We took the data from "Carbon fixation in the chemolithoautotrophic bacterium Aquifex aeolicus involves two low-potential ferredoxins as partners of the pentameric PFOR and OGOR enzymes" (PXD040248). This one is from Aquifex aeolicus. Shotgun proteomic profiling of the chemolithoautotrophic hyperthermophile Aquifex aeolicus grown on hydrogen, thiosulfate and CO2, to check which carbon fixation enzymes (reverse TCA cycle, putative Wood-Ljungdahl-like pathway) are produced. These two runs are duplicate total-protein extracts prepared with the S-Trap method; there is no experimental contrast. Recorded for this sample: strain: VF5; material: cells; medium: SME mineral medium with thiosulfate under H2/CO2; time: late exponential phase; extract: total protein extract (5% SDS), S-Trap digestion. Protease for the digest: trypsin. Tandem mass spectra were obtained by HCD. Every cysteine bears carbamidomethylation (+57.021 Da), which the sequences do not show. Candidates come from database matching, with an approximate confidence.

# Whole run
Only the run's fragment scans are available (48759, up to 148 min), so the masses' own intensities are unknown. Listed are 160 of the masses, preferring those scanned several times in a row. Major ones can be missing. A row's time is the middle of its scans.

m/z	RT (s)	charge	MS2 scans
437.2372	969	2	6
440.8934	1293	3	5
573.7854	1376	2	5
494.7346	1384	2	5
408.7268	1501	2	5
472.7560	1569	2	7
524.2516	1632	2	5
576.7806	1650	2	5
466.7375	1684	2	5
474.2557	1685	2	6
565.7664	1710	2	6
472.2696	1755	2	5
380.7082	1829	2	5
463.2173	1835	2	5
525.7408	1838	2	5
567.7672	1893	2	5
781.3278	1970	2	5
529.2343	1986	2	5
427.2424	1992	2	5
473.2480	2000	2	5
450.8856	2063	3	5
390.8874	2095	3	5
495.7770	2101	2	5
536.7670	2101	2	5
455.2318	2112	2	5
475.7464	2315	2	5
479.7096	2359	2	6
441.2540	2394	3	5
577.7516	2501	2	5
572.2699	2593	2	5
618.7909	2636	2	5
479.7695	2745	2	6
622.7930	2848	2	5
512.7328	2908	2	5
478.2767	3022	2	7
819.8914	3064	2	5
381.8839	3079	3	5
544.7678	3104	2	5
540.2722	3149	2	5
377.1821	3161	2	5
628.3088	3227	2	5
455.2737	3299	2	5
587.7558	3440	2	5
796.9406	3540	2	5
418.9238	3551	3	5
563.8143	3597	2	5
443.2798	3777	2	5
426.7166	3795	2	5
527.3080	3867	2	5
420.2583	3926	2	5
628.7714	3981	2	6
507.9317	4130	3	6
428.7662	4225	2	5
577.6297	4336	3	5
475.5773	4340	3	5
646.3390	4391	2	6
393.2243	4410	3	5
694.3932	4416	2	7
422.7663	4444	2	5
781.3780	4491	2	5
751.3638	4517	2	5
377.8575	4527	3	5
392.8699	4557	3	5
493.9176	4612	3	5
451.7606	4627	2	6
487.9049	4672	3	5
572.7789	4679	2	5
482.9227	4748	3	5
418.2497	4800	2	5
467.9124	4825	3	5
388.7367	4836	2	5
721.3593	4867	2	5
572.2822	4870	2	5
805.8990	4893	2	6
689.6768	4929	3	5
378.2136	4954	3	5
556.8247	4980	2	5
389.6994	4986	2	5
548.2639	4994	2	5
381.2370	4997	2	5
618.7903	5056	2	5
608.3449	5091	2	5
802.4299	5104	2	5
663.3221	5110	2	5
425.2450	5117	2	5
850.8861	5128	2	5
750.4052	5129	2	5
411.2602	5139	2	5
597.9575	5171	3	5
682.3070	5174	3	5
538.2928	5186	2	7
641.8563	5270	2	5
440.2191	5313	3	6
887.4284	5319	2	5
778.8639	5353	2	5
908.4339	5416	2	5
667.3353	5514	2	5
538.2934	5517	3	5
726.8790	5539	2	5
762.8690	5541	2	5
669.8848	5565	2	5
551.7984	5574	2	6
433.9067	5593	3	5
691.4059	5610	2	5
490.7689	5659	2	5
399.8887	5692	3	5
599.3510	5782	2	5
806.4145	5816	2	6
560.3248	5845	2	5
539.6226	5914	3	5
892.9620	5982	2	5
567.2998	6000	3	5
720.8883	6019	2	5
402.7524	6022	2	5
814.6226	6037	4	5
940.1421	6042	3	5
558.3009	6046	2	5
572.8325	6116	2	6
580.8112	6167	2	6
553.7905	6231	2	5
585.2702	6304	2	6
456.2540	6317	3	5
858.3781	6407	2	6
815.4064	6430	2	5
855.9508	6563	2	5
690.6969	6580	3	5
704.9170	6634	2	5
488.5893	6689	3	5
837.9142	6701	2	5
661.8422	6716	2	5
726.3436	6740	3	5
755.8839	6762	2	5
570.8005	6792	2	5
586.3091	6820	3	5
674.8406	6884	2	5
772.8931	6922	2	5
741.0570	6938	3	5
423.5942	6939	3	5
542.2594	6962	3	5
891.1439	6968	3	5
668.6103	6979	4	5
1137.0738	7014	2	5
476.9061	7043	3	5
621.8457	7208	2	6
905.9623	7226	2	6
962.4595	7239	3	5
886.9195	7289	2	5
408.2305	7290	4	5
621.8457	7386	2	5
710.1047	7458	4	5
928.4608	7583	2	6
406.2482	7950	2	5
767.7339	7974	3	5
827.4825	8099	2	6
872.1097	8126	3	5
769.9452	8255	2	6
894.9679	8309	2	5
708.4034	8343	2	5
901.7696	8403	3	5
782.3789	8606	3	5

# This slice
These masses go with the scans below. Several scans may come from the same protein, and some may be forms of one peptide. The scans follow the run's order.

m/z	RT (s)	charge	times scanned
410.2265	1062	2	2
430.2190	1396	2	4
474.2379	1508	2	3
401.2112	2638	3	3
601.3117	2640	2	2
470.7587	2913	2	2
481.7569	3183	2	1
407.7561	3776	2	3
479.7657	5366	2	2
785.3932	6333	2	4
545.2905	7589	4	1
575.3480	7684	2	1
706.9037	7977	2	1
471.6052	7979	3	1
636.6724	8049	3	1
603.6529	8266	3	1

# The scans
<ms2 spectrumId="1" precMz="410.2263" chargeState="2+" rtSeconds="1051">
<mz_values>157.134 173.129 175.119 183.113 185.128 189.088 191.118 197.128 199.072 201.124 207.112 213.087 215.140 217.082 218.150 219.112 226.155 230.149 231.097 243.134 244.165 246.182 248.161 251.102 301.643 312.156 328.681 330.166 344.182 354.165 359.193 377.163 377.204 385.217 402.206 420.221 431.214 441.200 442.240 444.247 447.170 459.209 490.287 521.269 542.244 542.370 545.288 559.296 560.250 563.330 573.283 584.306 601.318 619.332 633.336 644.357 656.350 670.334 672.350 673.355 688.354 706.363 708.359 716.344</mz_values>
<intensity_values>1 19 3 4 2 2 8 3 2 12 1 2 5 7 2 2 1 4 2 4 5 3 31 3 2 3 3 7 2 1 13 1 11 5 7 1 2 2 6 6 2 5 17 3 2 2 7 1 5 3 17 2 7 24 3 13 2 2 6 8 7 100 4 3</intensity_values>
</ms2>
Peak assignments:
  248.161 y2+ +TK
  377.204 y3+ +E
  490.287 y4+ +I
  619.332 y5+ +E
  706.363 y6+ +S
  201.124 b2+ +IS
  330.166 b3+ +E
  230.149 y2-H2O+
  359.193 y3-H2O+
  601.318 y5-H2O+
  688.354 y6-H2O+
  183.113 b2-H2O+
  312.156 b3-H2O+
  173.129 a2+
  189.088 int. SE-CO
  199.072 int. SE-H2O
  213.087 int. ET-H2O
  215.140 int. EI-CO
  217.082 int. SE
  231.097 int. ET
  243.134 int. EI
  344.182 int. IET
  459.209 int. SEIE
Candidates, best first:
1. ISEIETK	high
Protein: HupH hydrogenase expression protein C-terminal domain-containing protein (aq_669, O66900)

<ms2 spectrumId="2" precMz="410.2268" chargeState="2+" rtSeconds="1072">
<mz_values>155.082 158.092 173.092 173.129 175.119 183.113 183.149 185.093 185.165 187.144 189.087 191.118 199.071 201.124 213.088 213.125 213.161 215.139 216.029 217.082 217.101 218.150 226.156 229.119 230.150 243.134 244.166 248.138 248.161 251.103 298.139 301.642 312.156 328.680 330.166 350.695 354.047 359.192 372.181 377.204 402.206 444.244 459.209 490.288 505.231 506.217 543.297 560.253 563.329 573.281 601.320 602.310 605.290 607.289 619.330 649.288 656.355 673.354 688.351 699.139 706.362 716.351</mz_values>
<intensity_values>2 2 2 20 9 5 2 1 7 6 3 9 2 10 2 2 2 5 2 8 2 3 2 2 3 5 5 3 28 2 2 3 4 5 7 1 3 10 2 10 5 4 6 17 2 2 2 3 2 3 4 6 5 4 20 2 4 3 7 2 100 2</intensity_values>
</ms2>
The same precursor as scan 1 and at about the same time. Recurring here: scan 1's b2+, b3+, y2+, y3+, y4+, y5+ and y6+.
Peak assignments:
  248.161 y2+ +TK
  377.204 y3+ +E
  490.288 y4+ +I
  619.330 y5+ +E
  706.362 y6+ +S
  201.124 b2+ +IS
  330.166 b3+ +E
  230.150 y2-H2O+
  359.192 y3-H2O+
  601.320 y5-H2O+
  602.310 y5-NH3+
  688.351 y6-H2O+
  183.113 b2-H2O+
  312.156 b3-H2O+
  173.129 a2+
  189.087 int. SE-CO
  199.071 int. SE-H2O
  215.139 int. EI-CO
  217.082 int. SE
  243.134 int. EI
  459.209 int. SEIE
Candidates, best first:
1. ISEIETK	high
Protein: HupH hydrogenase expression protein C-terminal domain-containing protein (aq_669, O66900)

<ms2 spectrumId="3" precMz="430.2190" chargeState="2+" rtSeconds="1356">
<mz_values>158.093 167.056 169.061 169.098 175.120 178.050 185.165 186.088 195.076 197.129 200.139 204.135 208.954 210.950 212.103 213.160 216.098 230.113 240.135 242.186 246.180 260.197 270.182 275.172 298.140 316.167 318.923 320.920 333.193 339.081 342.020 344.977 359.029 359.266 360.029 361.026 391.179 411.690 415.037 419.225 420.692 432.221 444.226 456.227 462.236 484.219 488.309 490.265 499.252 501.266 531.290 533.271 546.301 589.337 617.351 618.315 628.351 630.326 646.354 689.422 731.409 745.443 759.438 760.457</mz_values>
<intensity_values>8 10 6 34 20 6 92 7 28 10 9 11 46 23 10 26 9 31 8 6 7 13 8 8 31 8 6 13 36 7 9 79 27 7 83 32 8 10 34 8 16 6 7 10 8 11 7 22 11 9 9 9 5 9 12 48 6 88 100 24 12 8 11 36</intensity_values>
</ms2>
Peak assignments:
  333.193 y2+ +WK
  462.236 y3+ +E
  533.271 y4+ +A
  630.326 y5+ +P
  230.113 b2+ +TQ
  316.167 y2-NH3+
  444.226 y3-H2O+
  212.103 b2-H2O+
Candidates, best first:
1. TQPAEWK	fairly high
Protein: HupH hydrogenase expression protein C-terminal domain-containing protein (aq_669, O66900)

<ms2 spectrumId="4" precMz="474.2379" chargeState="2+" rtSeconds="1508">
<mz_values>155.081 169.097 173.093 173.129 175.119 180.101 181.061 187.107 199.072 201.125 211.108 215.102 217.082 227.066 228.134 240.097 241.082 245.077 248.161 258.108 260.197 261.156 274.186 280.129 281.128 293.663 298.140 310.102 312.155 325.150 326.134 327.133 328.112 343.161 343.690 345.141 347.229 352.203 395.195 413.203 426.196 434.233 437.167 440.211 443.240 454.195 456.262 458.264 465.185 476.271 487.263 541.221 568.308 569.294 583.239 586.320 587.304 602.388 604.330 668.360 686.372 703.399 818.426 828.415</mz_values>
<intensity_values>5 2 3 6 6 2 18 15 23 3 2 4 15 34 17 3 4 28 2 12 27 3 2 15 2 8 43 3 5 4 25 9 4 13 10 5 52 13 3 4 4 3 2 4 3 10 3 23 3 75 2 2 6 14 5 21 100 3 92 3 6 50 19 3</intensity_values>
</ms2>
Peak assignments:
  260.197 y2+ +IK
  347.229 y3+ +S
  476.271 y4+ +E
  604.330 y5+ +Q
  703.399 y6+ +V
  352.203 y6++
  818.426 y7+ +D
  245.077 b2+ +ED
  458.264 y4-H2O+
  586.320 y5-H2O+
  587.304 y5-NH3+
  293.663 y5-H2O++
  686.372 y6-NH3+
  343.690 y6-NH3++
  227.066 b2-H2O+
  326.134 b3-H2O+
  454.195 b4-H2O+
  583.239 b5-H2O+
  217.082 a2+
  173.129 int. SI-CO
  187.107 int. DV-CO
  201.125 int. SI
  215.102 int. DV
  228.134 int. VQ
  240.097 int. QE-H2O
  258.108 int. QE
  343.161 int. DVQ
  345.141 int. QES
Candidates, best first:
1. EDVQESIK	high
Protein: HupH hydrogenase expression protein C-terminal domain-containing protein (aq_669, O66900)

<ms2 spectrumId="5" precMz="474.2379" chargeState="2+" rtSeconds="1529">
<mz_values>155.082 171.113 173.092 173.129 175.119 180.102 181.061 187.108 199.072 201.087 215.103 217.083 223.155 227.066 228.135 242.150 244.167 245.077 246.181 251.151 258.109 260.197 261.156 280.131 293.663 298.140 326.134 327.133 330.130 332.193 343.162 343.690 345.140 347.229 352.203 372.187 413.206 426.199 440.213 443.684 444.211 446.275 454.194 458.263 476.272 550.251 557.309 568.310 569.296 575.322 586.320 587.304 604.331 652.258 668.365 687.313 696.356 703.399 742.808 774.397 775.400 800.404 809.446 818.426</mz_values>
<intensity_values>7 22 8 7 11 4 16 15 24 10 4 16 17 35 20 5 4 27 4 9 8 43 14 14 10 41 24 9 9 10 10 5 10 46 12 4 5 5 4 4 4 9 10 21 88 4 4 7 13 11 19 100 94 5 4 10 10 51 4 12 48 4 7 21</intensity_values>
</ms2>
Same precursor as scan 4 and at about the same time. Recurring here: scan 4's b2+, y2+, y3+, y4+, y5+, y6+, y6++ and y7+.
Peak assignments:
  260.197 y2+ +IK
  347.229 y3+ +S
  476.272 y4+ +E
  604.331 y5+ +Q
  703.399 y6+ +V
  352.203 y6++
  818.426 y7+ +D
  245.077 b2+ +ED
  458.263 y4-H2O+
  586.320 y5-H2O+
  587.304 y5-NH3+
  293.663 y5-H2O++
  343.690 y6-NH3++
  227.066 b2-H2O+
  326.134 b3-H2O+
  454.194 b4-H2O+
  217.083 a2+
  187.108 int. DV-CO
  215.103 int. DV
  228.135 int. VQ
  258.109 int. QE
  327.133 int. QES-H2O
  343.162 int. DVQ
  345.140 int. QES
  444.211 int. VQES
Candidates, best first:
1. EDVQESIK	high
Protein: HupH hydrogenase expression protein C-terminal domain-containing protein (aq_669, O66900)

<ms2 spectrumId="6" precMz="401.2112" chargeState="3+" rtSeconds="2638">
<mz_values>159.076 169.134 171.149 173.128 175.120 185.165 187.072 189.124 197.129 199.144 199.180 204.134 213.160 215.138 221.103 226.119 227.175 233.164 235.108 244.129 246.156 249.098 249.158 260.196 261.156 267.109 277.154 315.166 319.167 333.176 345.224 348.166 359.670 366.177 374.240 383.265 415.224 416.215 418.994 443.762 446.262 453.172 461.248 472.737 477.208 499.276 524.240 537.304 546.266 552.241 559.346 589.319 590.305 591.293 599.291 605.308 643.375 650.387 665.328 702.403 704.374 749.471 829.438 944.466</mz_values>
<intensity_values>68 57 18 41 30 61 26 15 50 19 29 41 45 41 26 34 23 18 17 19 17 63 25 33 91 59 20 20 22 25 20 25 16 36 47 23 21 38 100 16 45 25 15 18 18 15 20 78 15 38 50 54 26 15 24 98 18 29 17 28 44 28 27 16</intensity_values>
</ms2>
Peak assignments:
  261.156 y2+ +NK
  374.240 y3+ +I
  537.304 y4+ +Y
  650.387 y5+ +I
  443.762 y7++ +HV
  187.072 b2+ +GE
  453.172 b4+ +EH
  552.241 b5+ +V
  665.328 b6+ +I
  244.129 y2-NH3+
  499.276 y8-H2O++
  159.076 a2+
  348.166 int. EHV-H2O
  366.177 int. EHV
Candidates, best first:
1. GEEHVIYINK	high
Protein: HupH hydrogenase expression protein C-terminal domain-containing protein (aq_669, O66900)

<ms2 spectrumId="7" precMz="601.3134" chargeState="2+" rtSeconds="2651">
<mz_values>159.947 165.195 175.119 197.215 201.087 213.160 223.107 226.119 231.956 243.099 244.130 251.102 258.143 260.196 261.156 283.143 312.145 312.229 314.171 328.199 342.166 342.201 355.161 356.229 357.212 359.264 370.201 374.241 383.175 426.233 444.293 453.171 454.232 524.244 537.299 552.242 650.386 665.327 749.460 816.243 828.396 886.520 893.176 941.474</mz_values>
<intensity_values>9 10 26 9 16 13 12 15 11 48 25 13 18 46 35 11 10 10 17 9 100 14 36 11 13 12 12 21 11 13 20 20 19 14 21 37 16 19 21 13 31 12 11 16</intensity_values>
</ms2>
The same neutral mass as scan 6, in a different charge state and at about the same time. Shared peaks include scan 6's b4+, b5+, b6+, y2+, y3+, y4+ and y5+.
Peak assignments:
  261.156 y2+ +NK
  374.241 y3+ +I
  537.299 y4+ +Y
  650.386 y5+ +I
  749.460 y6+ +V
  886.520 y7+ +H
  453.171 b4+
  552.242 b5+ +V
  665.327 b6+ +I
  828.396 b7+ +Y
  941.474 b8+ +I
  244.130 y2-NH3+
  356.229 y3-H2O+
  357.212 y3-NH3+
  524.244 a5+
Candidates, best first:
1. GEEHVIYINK	high
Protein: HupH hydrogenase expression protein C-terminal domain-containing protein (aq_669, O66900)

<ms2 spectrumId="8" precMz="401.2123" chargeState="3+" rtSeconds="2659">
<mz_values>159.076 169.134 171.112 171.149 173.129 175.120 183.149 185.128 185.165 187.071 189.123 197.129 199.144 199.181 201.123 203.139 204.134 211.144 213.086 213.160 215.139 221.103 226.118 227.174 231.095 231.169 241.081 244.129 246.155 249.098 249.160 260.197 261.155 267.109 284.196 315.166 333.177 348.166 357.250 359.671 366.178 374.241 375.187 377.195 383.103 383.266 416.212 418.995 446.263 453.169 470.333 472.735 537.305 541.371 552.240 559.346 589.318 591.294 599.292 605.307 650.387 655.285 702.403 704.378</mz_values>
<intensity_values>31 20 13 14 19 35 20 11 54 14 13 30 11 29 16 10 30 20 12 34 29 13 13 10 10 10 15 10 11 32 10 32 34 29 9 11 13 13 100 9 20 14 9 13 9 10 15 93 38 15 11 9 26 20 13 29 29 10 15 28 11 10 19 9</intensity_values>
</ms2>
Same neutral mass as scan 7, in a different charge state and at about the same time. Recurring here: that scan's b4+, b5+, y2+, y3+, y4+ and y5+.
Peak assignments:
  261.155 y2+ +NK
  374.241 y3+ +I
  537.305 y4+ +Y
  650.387 y5+ +I
  187.071 b2+ +GE
  453.169 b4+ +EH
  552.240 b5+ +V
  244.129 y2-NH3+
  159.076 a2+
Candidates, best first:
1. GEEHVIYINK	fairly high
Protein: HupH hydrogenase expression protein C-terminal domain-containing protein (aq_669, O66900)

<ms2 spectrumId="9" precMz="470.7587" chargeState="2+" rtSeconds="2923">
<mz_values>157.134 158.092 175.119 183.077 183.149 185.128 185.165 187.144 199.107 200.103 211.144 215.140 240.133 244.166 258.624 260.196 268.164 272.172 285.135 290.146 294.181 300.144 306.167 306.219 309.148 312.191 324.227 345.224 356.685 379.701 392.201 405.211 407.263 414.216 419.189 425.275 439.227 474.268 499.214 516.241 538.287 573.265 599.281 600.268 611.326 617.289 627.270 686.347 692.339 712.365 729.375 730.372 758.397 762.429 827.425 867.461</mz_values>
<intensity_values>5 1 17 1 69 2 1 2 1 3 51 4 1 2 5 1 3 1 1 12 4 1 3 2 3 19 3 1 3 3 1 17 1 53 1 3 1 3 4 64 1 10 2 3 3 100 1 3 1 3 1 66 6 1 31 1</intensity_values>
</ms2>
Peak assignments:
  175.119 y1+ +R
  290.146 y2+ +D
  419.189 y3+ +E
  516.241 y4+ +P
  258.624 y4++
  617.289 y5+ +T
  309.148 y5++
  730.372 y6+ +I
  827.425 y7+ +P
  414.216 y7++
  211.144 b2+ +LP
  324.227 b3+ +I
  425.275 b4+ +T
  158.092 y1-NH3+
  499.214 y4-NH3+
  599.281 y5-H2O+
  600.268 y5-NH3+
  300.144 y5-H2O++
  712.365 y6-H2O+
  356.685 y6-H2O++
  405.211 y7-H2O++
  306.219 b3-H2O+
  407.263 b4-H2O+
  183.149 a2+
  187.144 int. IT-CO
  199.107 int. TP
  215.140 int. IT
  294.181 int. PIT-H2O
  312.191 int. PIT
  538.287 int. PITPE
Candidates, best first:
1. LPITPEDR	high
Protein: HupH hydrogenase expression protein C-terminal domain-containing protein (aq_669, O66900)

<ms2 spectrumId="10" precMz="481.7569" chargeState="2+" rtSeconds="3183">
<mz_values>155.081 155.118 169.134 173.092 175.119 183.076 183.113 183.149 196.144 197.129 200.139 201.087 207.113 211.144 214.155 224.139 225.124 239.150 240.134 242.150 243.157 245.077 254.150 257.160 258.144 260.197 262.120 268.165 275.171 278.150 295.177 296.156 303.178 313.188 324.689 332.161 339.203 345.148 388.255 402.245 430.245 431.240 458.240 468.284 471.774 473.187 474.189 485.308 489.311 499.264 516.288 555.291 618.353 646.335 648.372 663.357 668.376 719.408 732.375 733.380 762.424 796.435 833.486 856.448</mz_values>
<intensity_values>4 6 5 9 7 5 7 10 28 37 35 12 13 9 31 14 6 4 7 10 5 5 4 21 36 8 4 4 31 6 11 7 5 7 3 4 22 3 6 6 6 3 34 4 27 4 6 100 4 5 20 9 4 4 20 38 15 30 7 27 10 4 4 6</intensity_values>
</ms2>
Peak assignments:
  175.119 y1+ +R
  303.178 y2+ +Q
  402.245 y3+ +V
  516.288 y4+ +N
  663.357 y5+ +F
  762.424 y6+ +V
  201.087 b2+ +EA
  499.264 y4-NH3+
  646.335 y5-NH3+
  183.076 b2-H2O+
  173.092 a2+
Candidates, best first:
1. EAVFNVQR	fairly high
Protein: Homoserine kinase (thrB, O67332)
Likely co-fragmented peptide: QLAYPIQK, charge 2, m/z 480.78; its peaks: b2+ 242.150, y2+ 275.171, b3+ 313.188, y3+ 388.255, y4+ 485.308, y5+ 648.372, y6+ 719.408

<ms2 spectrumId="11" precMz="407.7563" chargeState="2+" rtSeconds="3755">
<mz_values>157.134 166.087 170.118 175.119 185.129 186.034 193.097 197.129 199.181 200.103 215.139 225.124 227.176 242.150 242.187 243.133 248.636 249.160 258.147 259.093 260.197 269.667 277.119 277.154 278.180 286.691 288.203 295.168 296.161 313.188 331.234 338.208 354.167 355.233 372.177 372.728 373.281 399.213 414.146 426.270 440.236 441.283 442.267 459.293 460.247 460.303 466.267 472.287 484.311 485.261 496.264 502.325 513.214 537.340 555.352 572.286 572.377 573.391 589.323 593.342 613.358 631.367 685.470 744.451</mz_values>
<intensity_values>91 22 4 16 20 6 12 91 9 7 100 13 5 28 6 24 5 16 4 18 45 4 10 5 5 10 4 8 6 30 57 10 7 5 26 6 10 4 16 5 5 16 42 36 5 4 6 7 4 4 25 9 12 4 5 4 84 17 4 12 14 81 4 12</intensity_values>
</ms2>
Peak assignments:
  260.197 y2+ +LK
  331.234 y3+ +A
  459.293 y4+ +Q
  572.377 y5+ +L
  286.691 y5++
  243.133 b2+ +EI
  242.187 y2-H2O+
  441.283 y4-H2O+
  442.267 y4-NH3+
  555.352 y5-NH3+
  278.180 y5-NH3++
  225.124 b2-H2O+
  338.208 b3-H2O+
  466.267 b4-H2O+
  215.139 a2+
  313.188 int. LQA
  355.233 int. ILQ
  426.270 int. ILQA
Candidates, best first:
1. EILQALK	high
Protein: HupH hydrogenase expression protein C-terminal domain-containing protein (aq_669, O66900)
Likely co-fragmented peptide: AIEEILK, charge 2, m/z 408.25; its peaks: b2+ 185.129, y3+ 373.281, y4+ 502.325, y5+ 631.367, y6+ 744.451

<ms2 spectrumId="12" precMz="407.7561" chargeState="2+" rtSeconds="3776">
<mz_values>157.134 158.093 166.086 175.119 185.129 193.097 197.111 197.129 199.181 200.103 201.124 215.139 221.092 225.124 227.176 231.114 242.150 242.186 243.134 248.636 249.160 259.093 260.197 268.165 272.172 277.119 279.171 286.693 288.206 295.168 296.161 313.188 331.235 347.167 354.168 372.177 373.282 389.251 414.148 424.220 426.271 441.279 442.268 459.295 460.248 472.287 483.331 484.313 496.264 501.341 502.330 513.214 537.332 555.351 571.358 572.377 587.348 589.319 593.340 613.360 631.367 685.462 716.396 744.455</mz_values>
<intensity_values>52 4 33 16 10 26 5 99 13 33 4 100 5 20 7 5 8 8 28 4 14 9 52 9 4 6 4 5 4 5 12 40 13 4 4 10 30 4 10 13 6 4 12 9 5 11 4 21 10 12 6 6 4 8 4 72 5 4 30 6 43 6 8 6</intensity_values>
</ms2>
The same precursor as scan 11 and at about the same time. Recurring here: scan 11's b2+, y2+, y3+, y4+, y5+ and y5++.
Peak assignments:
  260.197 y2+ +LK
  331.235 y3+ +A
  459.295 y4+ +Q
  572.377 y5+ +L
  286.693 y5++
  685.462 y6+ +I
  243.134 b2+ +EI
  242.186 y2-H2O+
  442.268 y4-NH3+
  555.351 y5-NH3+
  225.124 b2-H2O+
  215.139 a2+
  313.188 int. LQA
  426.271 int. ILQA
Candidates, best first:
1. EILQALK	high
Protein: HupH hydrogenase expression protein C-terminal domain-containing protein (aq_669, O66900)

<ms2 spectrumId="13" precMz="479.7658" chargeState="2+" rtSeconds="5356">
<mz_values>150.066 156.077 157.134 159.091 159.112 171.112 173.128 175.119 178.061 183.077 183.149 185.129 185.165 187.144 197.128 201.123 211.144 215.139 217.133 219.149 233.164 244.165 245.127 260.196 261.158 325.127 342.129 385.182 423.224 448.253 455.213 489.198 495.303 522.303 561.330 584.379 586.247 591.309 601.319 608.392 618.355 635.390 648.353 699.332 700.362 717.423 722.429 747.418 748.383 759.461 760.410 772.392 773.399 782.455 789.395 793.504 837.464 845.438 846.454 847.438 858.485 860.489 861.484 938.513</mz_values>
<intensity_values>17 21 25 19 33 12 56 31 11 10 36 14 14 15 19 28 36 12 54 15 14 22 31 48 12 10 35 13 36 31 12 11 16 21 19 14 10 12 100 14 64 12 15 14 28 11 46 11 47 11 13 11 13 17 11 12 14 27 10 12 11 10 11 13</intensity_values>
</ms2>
Peak assignments:
  260.196 y2+ +IK
  601.319 y5+ +PED
  748.383 y6+ +F
  845.438 y7+ +P
  423.224 y7++
  211.144 b2+ +LP
  699.332 b6+
  183.149 a2+
  342.129 int. PED
  455.213 int. PEDI
  489.198 int. FPED
  586.247 int. PFPED
Candidates, best first:
1. LPFPEDIK	high
Protein: Homoserine kinase (thrB, O67332)

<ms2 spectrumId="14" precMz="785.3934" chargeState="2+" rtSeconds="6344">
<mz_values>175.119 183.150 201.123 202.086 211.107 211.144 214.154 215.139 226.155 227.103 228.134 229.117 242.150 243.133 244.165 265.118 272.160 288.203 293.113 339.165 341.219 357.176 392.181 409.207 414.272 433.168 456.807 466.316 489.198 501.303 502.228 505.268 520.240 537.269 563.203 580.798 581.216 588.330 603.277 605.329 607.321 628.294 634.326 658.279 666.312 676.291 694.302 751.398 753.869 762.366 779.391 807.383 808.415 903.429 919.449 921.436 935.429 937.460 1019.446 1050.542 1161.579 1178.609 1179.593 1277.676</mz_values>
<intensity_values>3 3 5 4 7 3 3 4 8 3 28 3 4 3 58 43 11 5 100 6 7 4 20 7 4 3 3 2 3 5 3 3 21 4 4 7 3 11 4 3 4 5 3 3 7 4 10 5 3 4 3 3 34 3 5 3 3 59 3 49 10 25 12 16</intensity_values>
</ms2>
Peak assignments:
  244.165 y2+ +PK
  414.272 y4+ +GI
  501.303 y5+ +S
  588.330 y6+ +S
  751.398 y7+ +Y
  808.415 y8+ +G
  937.460 y9+ +E
  1050.542 y10+ +I
  1178.609 y11+ +Q
  1277.676 y12+ +V
  293.113 b2+ +YE
  392.181 b3+ +V
  520.240 b4+ +Q
  762.366 b6+ +IE
  226.155 y2-H2O+
  919.449 y9-H2O+
  1161.579 y11-NH3+
  580.798 y11-H2O++
  502.228 b4-H2O+
  265.118 a2+
  183.150 int. IP-CO
  201.123 int. EV-CO
  211.107 int. EV-H2O
  211.144 int. IP
  214.154 int. QI-CO
  215.139 int. IE-CO
  228.134 int. VQ
  229.117 int. EV
  242.150 int. QI
  243.133 int. IE
  339.165 int. EVQ-H2O
  341.219 int. VQI
  357.176 int. EVQ
Candidates, best first:
1. YEVQIEGYSSGIPK	high
Protein: Homoserine kinase (thrB, O67332)

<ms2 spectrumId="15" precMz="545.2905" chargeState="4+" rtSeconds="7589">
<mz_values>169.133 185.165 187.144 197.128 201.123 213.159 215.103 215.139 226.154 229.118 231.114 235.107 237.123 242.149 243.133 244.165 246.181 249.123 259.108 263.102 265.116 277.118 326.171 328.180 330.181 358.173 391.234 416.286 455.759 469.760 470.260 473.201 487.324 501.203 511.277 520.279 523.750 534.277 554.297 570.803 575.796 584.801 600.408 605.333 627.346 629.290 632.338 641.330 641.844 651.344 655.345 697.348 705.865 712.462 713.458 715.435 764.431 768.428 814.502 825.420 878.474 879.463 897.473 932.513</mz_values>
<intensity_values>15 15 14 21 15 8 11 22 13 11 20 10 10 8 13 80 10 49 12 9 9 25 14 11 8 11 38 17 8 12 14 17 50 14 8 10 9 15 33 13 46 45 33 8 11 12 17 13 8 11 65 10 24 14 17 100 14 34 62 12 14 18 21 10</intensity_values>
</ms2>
Peak assignments:
  244.165 y2+ +PK
  391.234 y3+ +F
  554.297 y4+ +Y
  655.345 y5+ +T
  768.428 y6+ +I
  897.473 y7+ +E
  501.203 b4+
  825.420 b7+ +KPV
  469.760 b8++ +L
  534.277 b9++ +E
  584.801 b10++ +T
  705.865 b12++ +IE
  226.154 y2-H2O+
  879.463 y7-H2O+
  575.796 b10-H2O++
  632.338 b11-H2O++
  697.348 b12-NH3++
Candidates, best first:
1. NRDDKPVLETIEITYFPK	high
Protein: HupH hydrogenase expression protein C-terminal domain-containing protein (aq_669, O66900)

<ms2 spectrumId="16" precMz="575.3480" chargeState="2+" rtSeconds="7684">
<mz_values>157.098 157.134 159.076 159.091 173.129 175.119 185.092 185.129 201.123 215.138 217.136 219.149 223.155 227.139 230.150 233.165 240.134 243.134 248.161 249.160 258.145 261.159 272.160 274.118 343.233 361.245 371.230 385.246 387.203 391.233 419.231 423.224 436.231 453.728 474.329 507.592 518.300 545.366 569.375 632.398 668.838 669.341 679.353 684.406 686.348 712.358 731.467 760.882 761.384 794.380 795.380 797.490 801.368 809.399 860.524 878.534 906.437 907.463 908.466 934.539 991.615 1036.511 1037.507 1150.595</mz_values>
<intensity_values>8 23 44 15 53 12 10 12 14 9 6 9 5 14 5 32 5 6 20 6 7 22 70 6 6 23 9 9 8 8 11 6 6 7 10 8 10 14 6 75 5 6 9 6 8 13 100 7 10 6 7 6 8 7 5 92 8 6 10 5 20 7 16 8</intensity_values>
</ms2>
Peak assignments:
  248.161 y2+ +TK
  361.245 y3+ +L
  474.329 y4+ +L
  545.366 y5+ +A
  632.398 y6+ +S
  731.467 y7+ +V
  878.534 y8+ +F
  991.615 y9+ +L
  159.076 b2+ +SA
  272.160 b3+ +L
  419.231 b4+ +F
  518.300 b5+ +V
  230.150 y2-H2O+
  343.233 y3-H2O+
  860.524 y8-H2O+
  391.233 a4+
  157.134 int. AL-CO
  185.129 int. AL
  215.138 int. LT
  233.165 int. LF-CO
  240.134 int. VSA-H2O
  258.145 int. VSA
  261.159 int. LF
  371.230 int. VSAL
  385.246 int. SALL
Candidates, best first:
1. SALFVSALLTK	high
Protein: Homoserine kinase (thrB, O67332)
Likely co-fragmented peptide: SIPSWLELDKDNFR, charge 3, m/z 573.96; its peaks: y1+ 175.119, b2+ 201.123, y3+ 436.231, y5+ 679.353, y6+ 794.380, y7+ 907.463, y8+ 1036.511

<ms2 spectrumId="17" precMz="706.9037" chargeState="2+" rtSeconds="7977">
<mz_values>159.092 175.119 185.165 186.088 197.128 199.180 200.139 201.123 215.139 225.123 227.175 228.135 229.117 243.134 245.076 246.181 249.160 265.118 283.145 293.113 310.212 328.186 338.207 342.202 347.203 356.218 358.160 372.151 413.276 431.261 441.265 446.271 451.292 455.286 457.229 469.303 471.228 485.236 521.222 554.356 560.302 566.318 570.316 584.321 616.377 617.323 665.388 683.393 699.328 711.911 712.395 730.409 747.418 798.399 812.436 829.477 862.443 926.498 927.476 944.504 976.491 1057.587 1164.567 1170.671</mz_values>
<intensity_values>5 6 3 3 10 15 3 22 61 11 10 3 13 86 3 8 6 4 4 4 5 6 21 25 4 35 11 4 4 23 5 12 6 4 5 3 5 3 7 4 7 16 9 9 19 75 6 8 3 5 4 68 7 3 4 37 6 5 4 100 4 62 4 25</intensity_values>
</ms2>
Peak assignments:
  246.181 y2+ +VK
  431.261 y4+ +GQ
  560.302 y5+ +E
  617.323 y6+ +G
  730.409 y7+ +L
  829.477 y8+ +V
  944.504 y9+ +D
  1057.587 y10+ +L
  1170.671 y11+ +L
  243.134 b2+ +EL
  356.218 b3+ +L
  469.303 b4+ +L
  683.393 b6+ +DV
  712.395 y7-H2O+
  926.498 y9-H2O+
  927.476 y9-NH3+
  225.123 b2-H2O+
  338.207 b3-H2O+
  451.292 b4-H2O+
  566.318 b5-H2O+
  665.388 b6-H2O+
  215.139 a2+
  186.088 int. GQ
  199.180 int. LL-CO
  200.139 int. QV-CO
  227.175 int. LL
  228.135 int. QV
  328.186 int. LDV
  342.202 int. LLD
  372.151 int. GEGQ
  455.286 int. LLLD
Candidates, best first:
1. ELLLDVLGEGQVK	high
Protein: HupH hydrogenase expression protein C-terminal domain-containing protein (aq_669, O66900)
Likely co-fragmented peptide: DIEYIYSASTNDMGIVTAR, charge 3, m/z 707.01; its peaks: y1+ 175.119, b2+ 229.117, y3+ 347.203, b3+ 358.160, y4+ 446.271, b4+ 521.222, y6+ 616.377, y7+ 747.418, y8+ 862.443, y9+ 976.491, y11+ 1164.567

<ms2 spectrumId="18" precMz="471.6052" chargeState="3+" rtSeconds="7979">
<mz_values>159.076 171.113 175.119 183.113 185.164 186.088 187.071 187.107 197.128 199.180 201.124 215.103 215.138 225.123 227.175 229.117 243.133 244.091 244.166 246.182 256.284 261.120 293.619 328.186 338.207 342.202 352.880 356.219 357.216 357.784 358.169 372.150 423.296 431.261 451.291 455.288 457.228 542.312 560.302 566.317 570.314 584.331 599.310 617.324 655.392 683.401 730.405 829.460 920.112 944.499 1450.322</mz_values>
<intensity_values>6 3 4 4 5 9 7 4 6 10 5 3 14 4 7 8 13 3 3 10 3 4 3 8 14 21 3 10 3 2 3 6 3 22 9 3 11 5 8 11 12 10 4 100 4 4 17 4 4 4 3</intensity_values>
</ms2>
Same neutral mass as scan 17, at another charge and at about the same time. Shared peaks include scan 17's b3+, b6+, y2+, y4+, y5+, y6+, y7+ and y9+.
Peak assignments:
  246.182 y2+ +VK
  431.261 y4+ +GQ
  560.302 y5+ +E
  617.324 y6+ +G
  730.405 y7+ +L
  944.499 y9+ +DV
  243.133 b2+ +EL
  356.219 b3+ +L
  584.331 b5+ +LD
  683.401 b6+ +V
  357.216 y3-NH3+
  599.310 y6-H2O+
  225.123 b2-H2O+
  338.207 b3-H2O+
  451.291 b4-H2O+
  566.317 b5-H2O+
  215.138 a2+
  159.076 int. GE-CO
  171.113 int. LG
  186.088 int. GQ
  187.071 int. GE
  187.107 int. DV-CO
  199.180 int. LL-CO
  201.124 int. LD-CO
  215.103 int. DV
  227.175 int. LL
  229.117 int. LD
  244.091 int. GEG
  328.186 int. LDV
  342.202 int. LLD
  372.150 int. GEGQ
  455.288 int. LLLD
Candidates, best first:
1. ELLLDVLGEGQVK	high
Protein: HupH hydrogenase expression protein C-terminal domain-containing protein (aq_669, O66900)

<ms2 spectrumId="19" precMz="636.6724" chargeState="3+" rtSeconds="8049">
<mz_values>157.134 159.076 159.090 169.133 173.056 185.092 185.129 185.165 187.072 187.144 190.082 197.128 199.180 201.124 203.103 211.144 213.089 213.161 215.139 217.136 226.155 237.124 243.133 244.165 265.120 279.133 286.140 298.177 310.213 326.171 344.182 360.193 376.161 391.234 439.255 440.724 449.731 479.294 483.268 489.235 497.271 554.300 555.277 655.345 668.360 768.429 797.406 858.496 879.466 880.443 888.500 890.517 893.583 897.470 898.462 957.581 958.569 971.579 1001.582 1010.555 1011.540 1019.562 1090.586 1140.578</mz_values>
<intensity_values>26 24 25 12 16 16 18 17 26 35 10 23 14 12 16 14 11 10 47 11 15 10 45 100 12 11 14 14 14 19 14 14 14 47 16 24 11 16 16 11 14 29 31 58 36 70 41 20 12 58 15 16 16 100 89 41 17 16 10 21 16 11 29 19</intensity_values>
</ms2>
Compared with scan 15, this peptide measures about 270.14 Da lighter. Recurring here: that scan's y2+, y3+, y4+, y5+, y6+ and y7+. Shifted by that mass, divided by the ion's charge: that scan's b7+ to 555.277 (b5+ here), b10++ to 449.731 (b8++ here).
Peak assignments:
  244.165 y2+ +PK
  391.234 y3+ +F
  554.300 y4+ +Y
  655.345 y5+ +T
  768.429 y6+ +I
  897.470 y7+ +E
  1010.555 y8+ +I
  555.277 b5+
  668.360 b6+ +L
  797.406 b7+ +E
  898.462 b8+ +T
  449.731 b8++
  1011.540 b9+ +I
  1140.578 b10+ +E
  226.155 y2-H2O+
  879.466 y7-H2O+
  326.171 b6-NH3++
  880.443 b8-H2O+
  440.724 b8-H2O++
  497.271 b9-H2O++
  169.133 int. PV-CO
  185.165 int. VL-CO
  187.144 int. TI-CO
  197.128 int. PV
  213.161 int. VL
  215.139 int. TI
  237.124 int. TY-CO
  243.133 int. LE
  265.120 int. TY
  310.213 int. PVL
  344.182 int. LET
  439.255 int. PVLE
Candidates, best first:
1. DDKPVLETIEITYFPK	high
Protein: HupH hydrogenase expression protein C-terminal domain-containing protein (aq_669, O66900)

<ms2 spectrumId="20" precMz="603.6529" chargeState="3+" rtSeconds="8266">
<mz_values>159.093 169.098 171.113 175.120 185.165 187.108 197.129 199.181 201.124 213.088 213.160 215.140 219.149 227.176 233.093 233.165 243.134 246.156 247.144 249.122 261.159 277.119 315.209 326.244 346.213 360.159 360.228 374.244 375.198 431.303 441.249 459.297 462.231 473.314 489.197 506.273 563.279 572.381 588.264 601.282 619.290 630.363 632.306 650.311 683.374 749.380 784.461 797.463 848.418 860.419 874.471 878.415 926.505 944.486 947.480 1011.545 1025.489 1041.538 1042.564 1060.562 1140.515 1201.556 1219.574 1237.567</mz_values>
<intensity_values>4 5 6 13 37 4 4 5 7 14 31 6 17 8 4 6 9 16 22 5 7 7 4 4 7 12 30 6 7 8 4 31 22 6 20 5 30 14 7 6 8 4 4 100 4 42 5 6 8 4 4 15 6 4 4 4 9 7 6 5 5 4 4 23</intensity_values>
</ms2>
Peak assignments:
  175.120 y1+ +R
  246.156 y2+ +A
  375.198 y3+ +E
  462.231 y4+ +S
  563.279 y5+ +T
  650.311 y6+ +S
  749.380 y7+ +V
  878.415 y8+ +E
  1025.489 y9+ +F
  1140.515 y10+ +D
  1237.567 y11+ +P
  619.290 y11++
  213.160 b2+ +IV
  360.228 b3+ +F
  459.297 b4+ +V
  572.381 b5+ +I
  784.461 b7+ +PD
  1060.562 b9+ +FE
  632.306 y6-H2O+
  860.419 y8-H2O+
  1042.564 b9-H2O+
  185.165 a2+
  431.303 a4+
  169.098 int. VS-H2O
  187.108 int. VS
  213.088 int. PD
  219.149 int. VF-CO
  247.144 int. VF
  249.122 int. FE-CO
  277.119 int. FE
  346.213 int. VFV
  489.197 int. PDFE
  588.264 int. PDFEV
Candidates, best first:
1. IVFVIPDFEVSTSEAR	high
Protein: Homoserine kinase (thrB, O67332)

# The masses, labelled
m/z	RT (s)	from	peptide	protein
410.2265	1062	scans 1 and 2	ISEIETK	HupH hydrogenase expression protein C-terminal domain-containing protein (O66900)
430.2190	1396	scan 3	TQPAEWK	HupH hydrogenase expression protein C-terminal domain-containing protein (O66900)
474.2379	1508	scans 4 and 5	EDVQESIK	HupH hydrogenase expression protein C-terminal domain-containing protein (O66900)
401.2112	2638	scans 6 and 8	GEEHVIYINK	HupH hydrogenase expression protein C-terminal domain-containing protein (O66900)
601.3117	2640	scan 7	GEEHVIYINK	HupH hydrogenase expression protein C-terminal domain-containing protein (O66900)
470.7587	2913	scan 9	LPITPEDR	HupH hydrogenase expression protein C-terminal domain-containing protein (O66900)
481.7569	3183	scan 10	EAVFNVQR	thrB
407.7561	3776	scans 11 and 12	EILQALK	HupH hydrogenase expression protein C-terminal domain-containing protein (O66900)
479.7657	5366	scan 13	LPFPEDIK	thrB
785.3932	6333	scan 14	YEVQIEGYSSGIPK	thrB
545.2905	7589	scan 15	NRDDKPVLETIEITYFPK	HupH hydrogenase expression protein C-terminal domain-containing protein (O66900)
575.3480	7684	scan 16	SALFVSALLTK	thrB
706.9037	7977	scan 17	ELLLDVLGEGQVK	HupH hydrogenase expression protein C-terminal domain-containing protein (O66900)
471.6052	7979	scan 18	ELLLDVLGEGQVK	HupH hydrogenase expression protein C-terminal domain-containing protein (O66900)
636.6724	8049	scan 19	DDKPVLETIEITYFPK	HupH hydrogenase expression protein C-terminal domain-containing protein (O66900)
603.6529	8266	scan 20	IVFVIPDFEVSTSEAR	thrB

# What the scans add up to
- Scans 1, 2, 3, 4, 5, 6, 7, 8, 9, 11, 12, 15, 17, 18 and 19: 9 peptides of HupH hydrogenase expression protein C-terminal domain-containing protein (aq_669, O66900). These scans cover residues 11-17, 23-53, 60-66, 80-97, 104-111 and 117-123 of its 131 residues.
- Scans 10, 13, 14, 16 and 20: 5 peptides of Homoserine kinase (thrB, O67332). These scans cover residues 38-51, 153-176 and 187-205 of its 297 residues.